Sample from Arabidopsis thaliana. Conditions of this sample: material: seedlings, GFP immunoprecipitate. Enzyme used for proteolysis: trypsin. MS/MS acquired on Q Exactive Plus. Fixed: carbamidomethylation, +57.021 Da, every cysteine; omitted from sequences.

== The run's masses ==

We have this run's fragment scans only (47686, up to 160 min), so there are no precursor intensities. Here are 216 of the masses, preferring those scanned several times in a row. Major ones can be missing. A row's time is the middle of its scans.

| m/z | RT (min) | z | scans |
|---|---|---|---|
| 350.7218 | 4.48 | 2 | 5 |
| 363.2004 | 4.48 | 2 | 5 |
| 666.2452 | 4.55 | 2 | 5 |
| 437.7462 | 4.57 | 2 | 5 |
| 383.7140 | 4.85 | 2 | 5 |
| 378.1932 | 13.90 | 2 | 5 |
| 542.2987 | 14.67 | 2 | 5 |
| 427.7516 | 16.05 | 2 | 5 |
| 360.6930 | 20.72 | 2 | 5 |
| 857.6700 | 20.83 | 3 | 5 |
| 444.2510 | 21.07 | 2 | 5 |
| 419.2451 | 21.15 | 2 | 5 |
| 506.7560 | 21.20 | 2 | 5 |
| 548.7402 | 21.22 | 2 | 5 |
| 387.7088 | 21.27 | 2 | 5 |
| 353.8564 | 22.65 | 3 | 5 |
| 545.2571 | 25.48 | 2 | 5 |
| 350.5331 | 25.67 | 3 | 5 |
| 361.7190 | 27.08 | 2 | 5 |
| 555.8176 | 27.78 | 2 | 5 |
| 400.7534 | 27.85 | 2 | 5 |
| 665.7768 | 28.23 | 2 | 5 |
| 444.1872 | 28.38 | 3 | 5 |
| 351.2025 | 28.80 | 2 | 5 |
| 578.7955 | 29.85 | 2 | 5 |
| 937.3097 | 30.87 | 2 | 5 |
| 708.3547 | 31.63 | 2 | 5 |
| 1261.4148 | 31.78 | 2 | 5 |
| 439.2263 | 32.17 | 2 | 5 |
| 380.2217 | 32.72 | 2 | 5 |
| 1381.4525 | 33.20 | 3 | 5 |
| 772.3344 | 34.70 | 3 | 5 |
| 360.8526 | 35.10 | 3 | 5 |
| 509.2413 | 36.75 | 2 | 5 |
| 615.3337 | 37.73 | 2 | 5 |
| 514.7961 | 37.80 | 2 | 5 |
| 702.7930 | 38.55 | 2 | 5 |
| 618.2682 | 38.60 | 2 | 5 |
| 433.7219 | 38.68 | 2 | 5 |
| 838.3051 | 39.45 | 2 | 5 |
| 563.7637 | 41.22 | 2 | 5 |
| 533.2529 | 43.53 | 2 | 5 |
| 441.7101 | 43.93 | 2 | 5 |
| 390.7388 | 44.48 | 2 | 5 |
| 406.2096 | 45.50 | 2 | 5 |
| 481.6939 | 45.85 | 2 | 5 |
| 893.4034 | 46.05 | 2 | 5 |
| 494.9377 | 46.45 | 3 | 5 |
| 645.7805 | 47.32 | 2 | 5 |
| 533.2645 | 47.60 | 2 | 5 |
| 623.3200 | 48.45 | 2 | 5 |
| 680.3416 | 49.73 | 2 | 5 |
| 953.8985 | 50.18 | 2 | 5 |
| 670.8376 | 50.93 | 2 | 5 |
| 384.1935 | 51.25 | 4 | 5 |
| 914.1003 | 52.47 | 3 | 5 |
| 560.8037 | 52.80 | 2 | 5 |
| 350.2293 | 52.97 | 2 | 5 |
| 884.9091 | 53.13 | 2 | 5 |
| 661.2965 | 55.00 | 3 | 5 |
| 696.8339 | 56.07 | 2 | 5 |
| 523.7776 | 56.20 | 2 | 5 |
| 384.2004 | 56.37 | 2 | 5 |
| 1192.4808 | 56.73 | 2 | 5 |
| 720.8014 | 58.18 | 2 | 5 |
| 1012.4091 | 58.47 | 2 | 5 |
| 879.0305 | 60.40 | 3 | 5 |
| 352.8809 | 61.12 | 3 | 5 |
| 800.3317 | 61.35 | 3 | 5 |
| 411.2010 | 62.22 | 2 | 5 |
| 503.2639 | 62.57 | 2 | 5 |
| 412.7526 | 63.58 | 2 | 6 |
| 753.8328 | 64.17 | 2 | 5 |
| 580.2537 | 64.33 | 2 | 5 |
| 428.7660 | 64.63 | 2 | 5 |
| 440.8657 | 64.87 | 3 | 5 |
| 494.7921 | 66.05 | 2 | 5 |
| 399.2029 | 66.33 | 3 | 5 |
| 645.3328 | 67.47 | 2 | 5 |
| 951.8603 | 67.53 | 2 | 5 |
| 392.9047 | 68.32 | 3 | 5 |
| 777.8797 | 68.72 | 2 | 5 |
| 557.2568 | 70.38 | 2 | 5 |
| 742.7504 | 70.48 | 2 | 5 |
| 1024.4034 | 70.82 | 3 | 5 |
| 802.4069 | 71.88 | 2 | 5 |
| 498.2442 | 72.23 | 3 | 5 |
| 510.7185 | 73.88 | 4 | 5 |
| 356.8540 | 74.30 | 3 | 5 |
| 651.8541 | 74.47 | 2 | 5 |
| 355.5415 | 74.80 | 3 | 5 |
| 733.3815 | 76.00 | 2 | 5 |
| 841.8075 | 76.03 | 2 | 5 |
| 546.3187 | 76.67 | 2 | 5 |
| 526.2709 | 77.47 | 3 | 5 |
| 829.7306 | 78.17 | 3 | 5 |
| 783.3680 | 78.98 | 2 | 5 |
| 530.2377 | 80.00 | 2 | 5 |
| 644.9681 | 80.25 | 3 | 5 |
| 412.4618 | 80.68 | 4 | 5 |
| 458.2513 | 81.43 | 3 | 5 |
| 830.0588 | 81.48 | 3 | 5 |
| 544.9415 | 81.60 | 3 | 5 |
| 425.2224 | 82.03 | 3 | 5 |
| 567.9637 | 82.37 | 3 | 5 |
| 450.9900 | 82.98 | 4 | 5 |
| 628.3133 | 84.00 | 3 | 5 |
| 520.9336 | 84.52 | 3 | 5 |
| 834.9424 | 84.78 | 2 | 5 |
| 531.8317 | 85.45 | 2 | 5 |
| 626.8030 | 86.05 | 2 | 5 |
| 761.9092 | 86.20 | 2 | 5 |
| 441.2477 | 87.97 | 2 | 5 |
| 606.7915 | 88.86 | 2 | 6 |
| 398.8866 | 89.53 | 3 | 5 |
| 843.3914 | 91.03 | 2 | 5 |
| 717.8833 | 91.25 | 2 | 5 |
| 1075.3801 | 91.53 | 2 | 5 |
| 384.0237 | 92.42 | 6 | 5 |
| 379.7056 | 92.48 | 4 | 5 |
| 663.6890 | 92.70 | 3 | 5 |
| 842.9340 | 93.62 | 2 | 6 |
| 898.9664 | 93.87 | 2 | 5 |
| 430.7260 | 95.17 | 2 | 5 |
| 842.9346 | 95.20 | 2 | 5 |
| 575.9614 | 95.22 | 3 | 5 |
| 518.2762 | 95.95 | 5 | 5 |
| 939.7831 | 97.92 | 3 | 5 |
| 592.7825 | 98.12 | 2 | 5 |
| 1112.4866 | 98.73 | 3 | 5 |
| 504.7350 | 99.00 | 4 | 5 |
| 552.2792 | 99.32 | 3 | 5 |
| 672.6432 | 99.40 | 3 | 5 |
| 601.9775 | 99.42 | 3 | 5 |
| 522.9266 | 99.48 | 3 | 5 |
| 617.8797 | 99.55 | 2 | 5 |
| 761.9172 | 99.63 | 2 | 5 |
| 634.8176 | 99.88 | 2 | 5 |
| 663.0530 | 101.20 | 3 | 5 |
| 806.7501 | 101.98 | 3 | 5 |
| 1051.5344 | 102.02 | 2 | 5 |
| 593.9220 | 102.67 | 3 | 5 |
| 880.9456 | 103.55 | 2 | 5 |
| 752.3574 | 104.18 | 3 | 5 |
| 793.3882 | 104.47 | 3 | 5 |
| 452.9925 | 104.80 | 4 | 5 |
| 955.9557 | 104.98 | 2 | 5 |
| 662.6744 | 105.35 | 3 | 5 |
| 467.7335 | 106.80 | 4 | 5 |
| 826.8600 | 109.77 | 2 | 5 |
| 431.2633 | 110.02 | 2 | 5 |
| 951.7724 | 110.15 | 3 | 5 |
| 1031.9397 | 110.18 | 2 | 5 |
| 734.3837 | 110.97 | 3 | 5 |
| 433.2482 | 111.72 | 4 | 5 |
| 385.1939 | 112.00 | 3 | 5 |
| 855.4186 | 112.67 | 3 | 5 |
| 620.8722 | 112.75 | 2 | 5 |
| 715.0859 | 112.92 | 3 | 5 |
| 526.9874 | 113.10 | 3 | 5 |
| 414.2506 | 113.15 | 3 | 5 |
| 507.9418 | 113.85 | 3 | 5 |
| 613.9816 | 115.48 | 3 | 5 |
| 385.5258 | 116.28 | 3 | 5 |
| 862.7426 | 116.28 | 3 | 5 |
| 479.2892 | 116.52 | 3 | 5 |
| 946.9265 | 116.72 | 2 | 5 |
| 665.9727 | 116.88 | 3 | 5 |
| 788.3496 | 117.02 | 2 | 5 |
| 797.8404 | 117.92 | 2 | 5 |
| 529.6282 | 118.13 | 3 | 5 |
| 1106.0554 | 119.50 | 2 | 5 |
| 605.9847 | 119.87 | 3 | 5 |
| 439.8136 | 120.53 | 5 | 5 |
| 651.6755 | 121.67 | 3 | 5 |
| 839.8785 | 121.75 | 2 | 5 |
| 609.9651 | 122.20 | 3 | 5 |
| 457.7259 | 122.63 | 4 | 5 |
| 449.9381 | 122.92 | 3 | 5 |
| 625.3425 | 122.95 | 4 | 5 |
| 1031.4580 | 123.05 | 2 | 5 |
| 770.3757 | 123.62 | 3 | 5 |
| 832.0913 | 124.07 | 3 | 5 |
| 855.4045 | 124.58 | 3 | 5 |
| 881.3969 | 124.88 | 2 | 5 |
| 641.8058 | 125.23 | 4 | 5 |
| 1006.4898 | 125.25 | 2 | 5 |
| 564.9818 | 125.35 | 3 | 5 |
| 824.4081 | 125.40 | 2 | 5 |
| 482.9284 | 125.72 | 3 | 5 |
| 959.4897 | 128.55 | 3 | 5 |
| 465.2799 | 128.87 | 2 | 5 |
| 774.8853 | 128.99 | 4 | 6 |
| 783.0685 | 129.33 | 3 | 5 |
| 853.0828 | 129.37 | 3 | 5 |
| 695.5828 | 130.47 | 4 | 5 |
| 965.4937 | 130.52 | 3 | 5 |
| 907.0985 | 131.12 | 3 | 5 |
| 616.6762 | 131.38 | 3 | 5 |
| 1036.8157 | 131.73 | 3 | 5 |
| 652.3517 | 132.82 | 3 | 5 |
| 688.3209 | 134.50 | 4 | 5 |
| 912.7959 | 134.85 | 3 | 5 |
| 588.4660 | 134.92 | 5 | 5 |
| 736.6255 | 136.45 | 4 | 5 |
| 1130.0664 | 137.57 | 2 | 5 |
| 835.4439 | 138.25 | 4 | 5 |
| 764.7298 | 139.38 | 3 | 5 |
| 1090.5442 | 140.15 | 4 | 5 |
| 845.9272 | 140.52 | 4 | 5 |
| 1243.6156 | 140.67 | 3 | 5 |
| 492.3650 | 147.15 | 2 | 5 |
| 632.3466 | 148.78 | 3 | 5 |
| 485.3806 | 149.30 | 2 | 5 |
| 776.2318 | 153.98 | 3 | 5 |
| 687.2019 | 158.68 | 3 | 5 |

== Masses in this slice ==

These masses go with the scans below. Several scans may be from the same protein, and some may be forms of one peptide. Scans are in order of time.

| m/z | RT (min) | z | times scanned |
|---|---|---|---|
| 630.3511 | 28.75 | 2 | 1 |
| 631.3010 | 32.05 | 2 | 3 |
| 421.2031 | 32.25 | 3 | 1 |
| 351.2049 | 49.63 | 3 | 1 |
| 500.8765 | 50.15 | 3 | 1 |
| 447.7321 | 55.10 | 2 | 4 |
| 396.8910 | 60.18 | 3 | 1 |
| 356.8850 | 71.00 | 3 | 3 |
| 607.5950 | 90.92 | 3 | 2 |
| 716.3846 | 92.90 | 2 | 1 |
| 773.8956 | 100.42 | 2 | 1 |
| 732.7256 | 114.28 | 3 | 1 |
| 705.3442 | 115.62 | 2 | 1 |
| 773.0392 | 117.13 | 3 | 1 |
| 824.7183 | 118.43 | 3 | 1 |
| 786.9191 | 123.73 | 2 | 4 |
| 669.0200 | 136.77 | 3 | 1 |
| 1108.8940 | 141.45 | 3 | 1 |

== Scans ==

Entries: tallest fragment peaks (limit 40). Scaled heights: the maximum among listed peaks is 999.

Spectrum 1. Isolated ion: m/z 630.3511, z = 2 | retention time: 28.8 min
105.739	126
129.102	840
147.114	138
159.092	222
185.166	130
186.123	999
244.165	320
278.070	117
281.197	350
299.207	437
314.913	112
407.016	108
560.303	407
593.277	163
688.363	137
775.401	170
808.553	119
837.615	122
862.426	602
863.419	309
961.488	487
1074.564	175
Best hit: GKIVSSGAPQTSK
Confidence: firm
Labelled peaks:
186.123 → b2
129.102 → y1-H2O
862.426 → y9
961.488 → y10
299.207 → b3
560.303 → y5
281.197 → b3-H2O
1074.564 → y11
775.401 → y8
147.114 → y1
688.363 → y7

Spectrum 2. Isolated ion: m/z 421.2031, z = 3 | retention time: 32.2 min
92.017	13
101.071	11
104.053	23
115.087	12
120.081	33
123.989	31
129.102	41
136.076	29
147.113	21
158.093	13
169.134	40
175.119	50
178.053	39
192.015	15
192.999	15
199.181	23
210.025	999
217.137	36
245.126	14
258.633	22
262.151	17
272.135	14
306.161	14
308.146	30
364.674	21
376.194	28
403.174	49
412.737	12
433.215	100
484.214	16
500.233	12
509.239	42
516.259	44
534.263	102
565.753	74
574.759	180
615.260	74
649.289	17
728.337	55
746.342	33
Best hit: IMRDPDTGNSR
Confidence: firm
Labelled peaks:
574.759 → y10 2+
534.263 → y5
433.215 → y4
565.753 → y10-H2O 2+
728.337 → b6
175.119 → y1
403.174 → internal MRD
516.259 → b4
509.239 → y9 2+
217.137 → a2
746.342 → y7
376.194 → y3
104.053 → imm M
258.633 → b4 2+
364.674 → b6 2+
262.151 → y2
649.289 → y6
484.214 → internal RDPD
245.126 → y2-NH3
158.093 → y1-NH3
500.233 → y9-H2O 2+

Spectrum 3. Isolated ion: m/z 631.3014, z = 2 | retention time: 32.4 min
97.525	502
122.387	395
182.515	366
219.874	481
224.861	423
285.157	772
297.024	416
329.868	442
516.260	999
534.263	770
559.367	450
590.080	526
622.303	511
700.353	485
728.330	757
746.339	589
The same neutral mass as scan 2, in a different charge state and at about the same time. The peaks in common include scan 2's b4, b6, y5 and y7.
Best hit: IMRDPDTGNSR
Confidence: tentative
Labelled peaks:
516.260 → b4
534.263 → y5
728.330 → b6
746.339 → y7
622.303 → precursor-H2O 2+

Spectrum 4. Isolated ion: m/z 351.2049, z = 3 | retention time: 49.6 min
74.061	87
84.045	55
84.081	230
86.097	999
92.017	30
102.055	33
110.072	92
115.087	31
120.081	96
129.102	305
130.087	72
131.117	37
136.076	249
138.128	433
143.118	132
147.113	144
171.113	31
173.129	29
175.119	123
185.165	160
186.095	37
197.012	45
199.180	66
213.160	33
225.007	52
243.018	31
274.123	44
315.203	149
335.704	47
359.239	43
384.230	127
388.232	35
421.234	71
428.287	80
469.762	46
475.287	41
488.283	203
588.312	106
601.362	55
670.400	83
Best hit: LPNVAPERR
Confidence: good
Labelled peaks:
86.097 → imm L/I
175.119 → y1
421.234 → y7 2+
84.045 → imm E-H2O
469.762 → y8 2+
102.055 → imm E

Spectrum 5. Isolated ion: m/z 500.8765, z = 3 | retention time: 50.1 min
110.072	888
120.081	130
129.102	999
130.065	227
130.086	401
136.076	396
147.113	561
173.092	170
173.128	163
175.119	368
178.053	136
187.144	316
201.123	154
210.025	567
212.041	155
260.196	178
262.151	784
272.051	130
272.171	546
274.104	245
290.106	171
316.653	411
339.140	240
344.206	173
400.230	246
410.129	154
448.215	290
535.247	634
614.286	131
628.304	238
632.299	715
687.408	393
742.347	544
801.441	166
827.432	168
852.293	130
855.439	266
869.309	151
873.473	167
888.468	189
Best hit: NSHDWNDPSADSR
Confidence: firm
Labelled peaks:
110.072 → imm H
262.151 → y2
632.299 → y6
535.247 → y5
316.653 → y6 2+
175.119 → y1
448.215 → y4
274.104 → internal SAD
339.140 → b3
869.309 → b7
614.286 → y6-H2O
852.293 → b7-NH3

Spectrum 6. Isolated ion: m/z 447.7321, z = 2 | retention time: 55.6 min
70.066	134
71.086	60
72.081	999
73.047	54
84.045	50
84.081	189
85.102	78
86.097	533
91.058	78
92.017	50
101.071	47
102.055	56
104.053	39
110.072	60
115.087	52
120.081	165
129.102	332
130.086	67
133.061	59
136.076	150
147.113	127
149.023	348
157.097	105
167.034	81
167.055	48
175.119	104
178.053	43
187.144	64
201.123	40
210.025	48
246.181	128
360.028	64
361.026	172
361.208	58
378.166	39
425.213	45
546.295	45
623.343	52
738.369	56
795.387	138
Best hit: VGDYVDVK
Confidence: firm
Labelled peaks:
72.081 → imm V
129.102 → a2
84.081 → imm K-NH3
136.076 → imm Y
795.387 → y7
246.181 → y2
147.113 → y1
157.097 → b2
130.086 → y1-NH3
361.208 → y3
738.369 → y6
623.343 → y5
378.166 → internal DYV

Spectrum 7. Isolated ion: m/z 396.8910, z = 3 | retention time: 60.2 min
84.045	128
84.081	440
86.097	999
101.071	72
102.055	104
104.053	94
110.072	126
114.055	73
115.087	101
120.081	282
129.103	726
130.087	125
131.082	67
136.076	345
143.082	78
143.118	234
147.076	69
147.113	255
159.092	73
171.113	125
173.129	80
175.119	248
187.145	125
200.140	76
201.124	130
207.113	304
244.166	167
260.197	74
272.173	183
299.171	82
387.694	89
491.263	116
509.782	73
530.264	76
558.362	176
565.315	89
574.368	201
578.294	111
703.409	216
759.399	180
Best hit: VASDIEGITKR
Confidence: good
Not ruled out: LSDGISREALK (speculative)
The fragments do not clearly separate these candidates.
Labelled peaks (top candidate):
86.097 → imm L/I
84.081 → imm K-NH3
175.119 → y1
143.118 → a2
703.409 → y6
574.368 → y5
84.045 → imm E-H2O
171.113 → b2
102.055 → imm E
509.782 → y9 2+

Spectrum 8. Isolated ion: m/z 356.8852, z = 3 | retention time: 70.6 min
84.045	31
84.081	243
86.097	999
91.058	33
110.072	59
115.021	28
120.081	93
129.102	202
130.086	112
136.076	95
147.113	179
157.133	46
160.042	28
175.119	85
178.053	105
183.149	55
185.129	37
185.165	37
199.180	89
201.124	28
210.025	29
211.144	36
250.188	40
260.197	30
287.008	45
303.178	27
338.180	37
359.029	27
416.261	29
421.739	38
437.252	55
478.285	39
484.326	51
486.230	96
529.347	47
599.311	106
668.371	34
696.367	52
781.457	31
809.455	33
Best hit: ILVDRDPIK
Confidence: firm
Labelled peaks:
86.097 → imm L/I
84.081 → imm K-NH3
129.102 → y1-H2O
147.113 → y1
130.086 → y1-NH3
486.230 → internal VDRD
199.180 → a2
183.149 → internal PI-CO
478.285 → y8 2+
421.739 → y7 2+
211.144 → internal PI
809.455 → b7
781.457 → a7
260.197 → y2

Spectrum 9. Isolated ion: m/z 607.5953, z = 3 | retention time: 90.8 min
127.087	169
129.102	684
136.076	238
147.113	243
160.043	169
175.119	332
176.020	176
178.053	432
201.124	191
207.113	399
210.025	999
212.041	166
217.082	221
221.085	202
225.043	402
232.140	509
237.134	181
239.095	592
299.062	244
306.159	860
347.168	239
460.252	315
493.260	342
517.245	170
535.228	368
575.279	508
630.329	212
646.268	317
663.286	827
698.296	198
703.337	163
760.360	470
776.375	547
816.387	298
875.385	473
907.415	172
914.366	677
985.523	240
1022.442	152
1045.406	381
Best hit: VHSGMGETDMLQNDMR
Confidence: firm
Labelled peaks:
306.159 → y2
663.286 → y5
914.366 → b9
776.375 → y6
1045.406 → b10
535.228 → y4
175.119 → y1
646.268 → y5-NH3
698.296 → b7
237.134 → b2
907.415 → y7
1022.442 → y8

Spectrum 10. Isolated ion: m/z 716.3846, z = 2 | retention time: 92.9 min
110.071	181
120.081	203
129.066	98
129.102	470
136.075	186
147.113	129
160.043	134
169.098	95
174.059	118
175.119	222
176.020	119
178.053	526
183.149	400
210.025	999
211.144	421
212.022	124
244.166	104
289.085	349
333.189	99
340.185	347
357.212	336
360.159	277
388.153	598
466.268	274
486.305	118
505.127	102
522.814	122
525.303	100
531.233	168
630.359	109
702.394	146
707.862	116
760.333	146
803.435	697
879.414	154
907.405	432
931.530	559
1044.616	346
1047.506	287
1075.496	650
Best hit: [Acetyl]-MDVIKTQQISAR
Confidence: firm
Labelled peaks:
803.435 → y7
388.153 → b3
931.530 → y8
289.085 → b2
1044.616 → y9
360.159 → a3
466.268 → y8 2+
175.119 → y1
702.394 → y6
522.814 → y9 2+
174.059 → b1
333.189 → y3

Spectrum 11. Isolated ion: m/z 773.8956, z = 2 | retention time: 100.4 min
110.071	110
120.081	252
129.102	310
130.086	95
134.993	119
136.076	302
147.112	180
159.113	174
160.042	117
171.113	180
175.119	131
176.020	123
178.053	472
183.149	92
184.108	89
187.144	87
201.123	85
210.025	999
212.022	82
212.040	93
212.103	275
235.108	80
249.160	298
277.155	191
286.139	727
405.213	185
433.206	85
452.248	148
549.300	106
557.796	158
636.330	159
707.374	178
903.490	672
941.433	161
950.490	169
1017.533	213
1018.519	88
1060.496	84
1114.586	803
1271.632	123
Best hit: VADFPNPVASSISSR
Confidence: firm
Labelled peaks:
1114.586 → y11
286.139 → b3
903.490 → y9
212.103 → internal PN
120.081 → imm F
1017.533 → y10
405.213 → a4
171.113 → b2
707.374 → y7
636.330 → y6
557.796 → y11 2+
452.248 → y9 2+
175.119 → y1
549.300 → y5
184.108 → internal PN-CO
201.123 → internal SI
433.206 → b4

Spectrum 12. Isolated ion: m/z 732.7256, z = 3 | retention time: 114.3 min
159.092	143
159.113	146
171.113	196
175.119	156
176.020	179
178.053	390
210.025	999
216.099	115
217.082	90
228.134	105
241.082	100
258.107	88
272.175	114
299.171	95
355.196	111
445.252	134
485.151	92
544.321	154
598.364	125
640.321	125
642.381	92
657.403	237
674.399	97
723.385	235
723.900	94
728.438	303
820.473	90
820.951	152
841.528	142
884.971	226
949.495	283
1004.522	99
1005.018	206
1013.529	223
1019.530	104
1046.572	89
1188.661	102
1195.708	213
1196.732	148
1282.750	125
Best hit: AVQEEDELSPEKLAIVNVGR
Confidence: good
Labelled peaks:
728.438 → y7
949.495 → y17 2+
657.403 → y6
884.971 → y16 2+
1013.529 → y18 2+
1195.708 → y11
1005.018 → y18-NH3 2+
171.113 → b2
175.119 → y1
544.321 → y5
841.528 → y8
445.252 → y4
598.364 → y11 2+
1282.750 → y12
355.196 → internal PEK
228.134 → internal VQ
1004.522 → y18-H2O 2+
299.171 → b3
258.107 → internal QE

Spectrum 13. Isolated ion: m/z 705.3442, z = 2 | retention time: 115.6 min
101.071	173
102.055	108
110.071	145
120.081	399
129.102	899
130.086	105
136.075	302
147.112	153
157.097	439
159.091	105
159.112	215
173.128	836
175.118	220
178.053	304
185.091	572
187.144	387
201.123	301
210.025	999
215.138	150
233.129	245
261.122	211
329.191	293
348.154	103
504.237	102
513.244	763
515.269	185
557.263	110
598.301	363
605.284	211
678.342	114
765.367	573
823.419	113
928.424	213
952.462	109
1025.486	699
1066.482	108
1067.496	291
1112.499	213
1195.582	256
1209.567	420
Best hit: SIPSPYSYWPGR
Confidence: firm
Labelled peaks:
173.128 → a2
513.244 → y8 2+
1025.486 → y8
765.367 → y6
185.091 → internal PS
157.097 → internal PS-CO
1209.567 → y10
136.075 → imm Y
201.123 → b2
329.191 → y3
233.129 → internal PY-CO
175.118 → y1
1112.499 → y9
928.424 → y7
605.284 → y10 2+
261.122 → internal PY
515.269 → y4
678.342 → y5
159.091 → imm W
348.154 → internal SPY
504.237 → y8-H2O 2+

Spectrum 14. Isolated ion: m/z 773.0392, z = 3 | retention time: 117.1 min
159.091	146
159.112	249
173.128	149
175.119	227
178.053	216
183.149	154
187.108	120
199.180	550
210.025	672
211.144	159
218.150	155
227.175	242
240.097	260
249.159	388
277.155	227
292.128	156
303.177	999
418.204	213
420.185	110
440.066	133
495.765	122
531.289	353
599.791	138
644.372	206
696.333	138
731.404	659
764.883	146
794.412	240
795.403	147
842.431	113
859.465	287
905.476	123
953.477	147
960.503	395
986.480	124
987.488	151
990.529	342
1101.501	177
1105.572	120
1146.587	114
Best hit: IYYQQFEEQQTQSLIDQR
Confidence: firm
Labelled peaks:
303.177 → y2
731.404 → y6
199.180 → internal LI-CO
960.503 → y8
249.159 → a2
531.289 → y4
859.465 → y7
227.175 → internal LI
175.119 → y1
277.155 → b2
418.204 → y3
644.372 → y5
292.128 → internal YQ
696.333 → b5
842.431 → y7-NH3
420.185 → internal YQQ

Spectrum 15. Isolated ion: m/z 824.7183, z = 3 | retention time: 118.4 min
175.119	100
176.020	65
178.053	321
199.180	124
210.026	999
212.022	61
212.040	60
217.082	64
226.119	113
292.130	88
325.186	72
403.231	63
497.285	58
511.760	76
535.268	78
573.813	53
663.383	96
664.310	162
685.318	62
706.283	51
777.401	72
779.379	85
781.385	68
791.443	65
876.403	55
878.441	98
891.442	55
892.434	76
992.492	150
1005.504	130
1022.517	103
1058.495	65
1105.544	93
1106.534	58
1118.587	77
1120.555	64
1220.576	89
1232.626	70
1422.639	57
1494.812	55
Best hit: SGFAMTEPQVASSDATNIECSIR picked at isotope +1
Confidence: good
Labelled peaks:
664.310 → y5
992.492 → y8
175.119 → y1
292.130 → b3
535.268 → y4
777.401 → y6
891.442 → y7
706.283 → b7-H2O

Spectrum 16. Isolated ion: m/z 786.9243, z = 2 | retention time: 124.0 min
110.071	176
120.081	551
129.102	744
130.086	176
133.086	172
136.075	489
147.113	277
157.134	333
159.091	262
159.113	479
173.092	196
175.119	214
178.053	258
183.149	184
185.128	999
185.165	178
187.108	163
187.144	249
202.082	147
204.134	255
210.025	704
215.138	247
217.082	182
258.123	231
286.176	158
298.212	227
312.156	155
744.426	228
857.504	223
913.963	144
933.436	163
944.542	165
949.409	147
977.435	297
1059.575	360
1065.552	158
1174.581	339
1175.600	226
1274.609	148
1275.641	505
Best hit: IALTDN[Deamidated]SIVEQALGK
Confidence: firm
Labelled peaks:
185.128 → b2
129.102 → y1-H2O
1275.641 → y12
1059.575 → y10
157.134 → a2
147.113 → y1
204.134 → y2
744.426 → y7
298.212 → b3
857.504 → y8
130.086 → y1-NH3
944.542 → y9
187.108 → y2-NH3
286.176 → internal ALT

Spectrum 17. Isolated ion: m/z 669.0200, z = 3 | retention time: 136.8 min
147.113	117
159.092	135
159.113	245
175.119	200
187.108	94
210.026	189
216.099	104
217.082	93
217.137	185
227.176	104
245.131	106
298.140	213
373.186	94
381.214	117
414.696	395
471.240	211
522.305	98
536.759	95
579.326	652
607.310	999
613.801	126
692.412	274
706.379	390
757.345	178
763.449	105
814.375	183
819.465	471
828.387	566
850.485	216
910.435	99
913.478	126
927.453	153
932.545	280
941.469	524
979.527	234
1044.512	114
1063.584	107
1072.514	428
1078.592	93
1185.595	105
Best hit: NTGVQANELVESALGYIAR
Confidence: firm
Labelled peaks:
579.326 → y5
692.412 → y6
979.527 → y9
850.485 → y8
175.119 → y1
814.375 → b8
927.453 → b9
763.449 → y7
216.099 → b2
910.435 → b9-NH3
522.305 → y4
1078.592 → y10
Likely interfering peptide: SGRTPEEALMILVPEAYK (3+, m/z 668.69): y1 147.113, y3 381.214, y5 607.310, y6 706.379, b7 757.345, y7 819.465, b8 828.387, y8 932.545, b9 941.469, y9 1063.584, b10 1072.514, b11 1185.595

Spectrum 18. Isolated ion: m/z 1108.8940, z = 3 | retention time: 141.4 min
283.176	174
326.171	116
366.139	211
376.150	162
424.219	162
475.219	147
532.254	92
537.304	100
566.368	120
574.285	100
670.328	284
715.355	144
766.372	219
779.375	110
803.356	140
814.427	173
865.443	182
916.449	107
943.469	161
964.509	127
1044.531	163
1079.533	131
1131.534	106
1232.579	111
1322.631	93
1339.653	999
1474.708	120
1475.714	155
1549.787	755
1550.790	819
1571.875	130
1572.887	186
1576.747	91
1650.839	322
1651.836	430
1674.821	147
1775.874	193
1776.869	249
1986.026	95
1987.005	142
Best hit: GPKPGFMVEGMTLETVTPIPYDVVNDLKGGY
Confidence: firm
Labelled peaks:
1339.653 → y12
1550.790 → y14 isotope
1549.787 → y14
1651.836 → y15 isotope
1650.839 → y15
670.328 → y12 2+
1776.869 → b17 isotope
766.372 → y7
1775.874 → b17
865.443 → y8
283.176 → b3
814.427 → b8
376.150 → internal PYD
424.219 → y4
943.469 → b9
1475.714 → b14 isotope
1674.821 → b16
475.219 → internal MTLE
715.355 → b7
1079.533 → y10
964.509 → y9
1474.708 → b14
1232.579 → b12
779.375 → b15-H2O 2+
1131.534 → b11
537.304 → y5
574.285 → internal PYDVV
1322.631 → y12-NH3
532.254 → internal PGFMV

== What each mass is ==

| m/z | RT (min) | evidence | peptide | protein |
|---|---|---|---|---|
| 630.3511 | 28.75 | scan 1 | GKIVSSGAPQTSK | EXA1 |
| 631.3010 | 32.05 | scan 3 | IMRDPDTGNSR (uncertain) | Splicing factor 3B subunit 4 (Q8LAF1), if the peptide is right |
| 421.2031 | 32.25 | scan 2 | IMRDPDTGNSR | Splicing factor 3B subunit 4 (Q8LAF1) |
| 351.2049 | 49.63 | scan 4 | LPNVAPERR | IBR3 |
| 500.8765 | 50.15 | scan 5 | NSHDWNDPSADSR | EXA1 |
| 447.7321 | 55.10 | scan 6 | VGDYVDVK | RPL21E (or a close relative) |
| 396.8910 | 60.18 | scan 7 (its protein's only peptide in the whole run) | VASDIEGITKR | RPH8A (or a close relative) (rests on one peptide) |
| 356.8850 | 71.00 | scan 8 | ILVDRDPIK | psaA |
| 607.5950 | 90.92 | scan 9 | VHSGMGETDMLQNDMR | EXA1 |
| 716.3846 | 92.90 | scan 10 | [Acetyl]-MDVIKTQQISAR | RPN8A (or a close relative) |
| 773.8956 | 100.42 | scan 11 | VADFPNPVASSISSR | FTSHI1 |
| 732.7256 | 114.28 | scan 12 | AVQEEDELSPEKLAIVNVGR | RPN11 |
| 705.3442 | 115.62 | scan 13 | SIPSPYSYWPGR | EXA1 |
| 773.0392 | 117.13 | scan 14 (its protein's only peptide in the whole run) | IYYQQFEEQQTQSLIDQR | At4g03120 (rests on one peptide) |
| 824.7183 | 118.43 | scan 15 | SGFAMTEPQVASSDATNIECSIR picked at isotope +1 | IBR3 |
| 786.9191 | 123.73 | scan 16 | IALTDN[Deamidated]SIVEQALGK | RPL7B |
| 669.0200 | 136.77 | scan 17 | NTGVQANELVESALGYIAR | IBR3 |
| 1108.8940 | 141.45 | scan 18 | GPKPGFMVEGMTLETVTPIPYDVVNDLKGGY | RPL21E (or a close relative) |

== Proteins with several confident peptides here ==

- Scans 1, 5, 9 and 13: 4 peptides of Protein ESSENTIAL FOR POTEXVIRUS ACCUMULATION 1 (EXA1, Q9FMM3). These scans cover residues 356-368, 468-480, 636-651 and 716-727 of its 1714 residues.
- Scans 4, 15 and 17: 3 peptides of Probable acyl-CoA dehydrogenase IBR3 (IBR3, Q8RWZ3). These scans cover residues 136-144, 353-371 and 553-575 of its 824 residues.
- Scans 6 and 18: 2 peptides of Large ribosomal subunit protein eL21x/eL21w (RPL21E, Q9FDZ9). These scans cover residues 36-43 and 134-164 of its 164 residues. Each could also come from a close relative.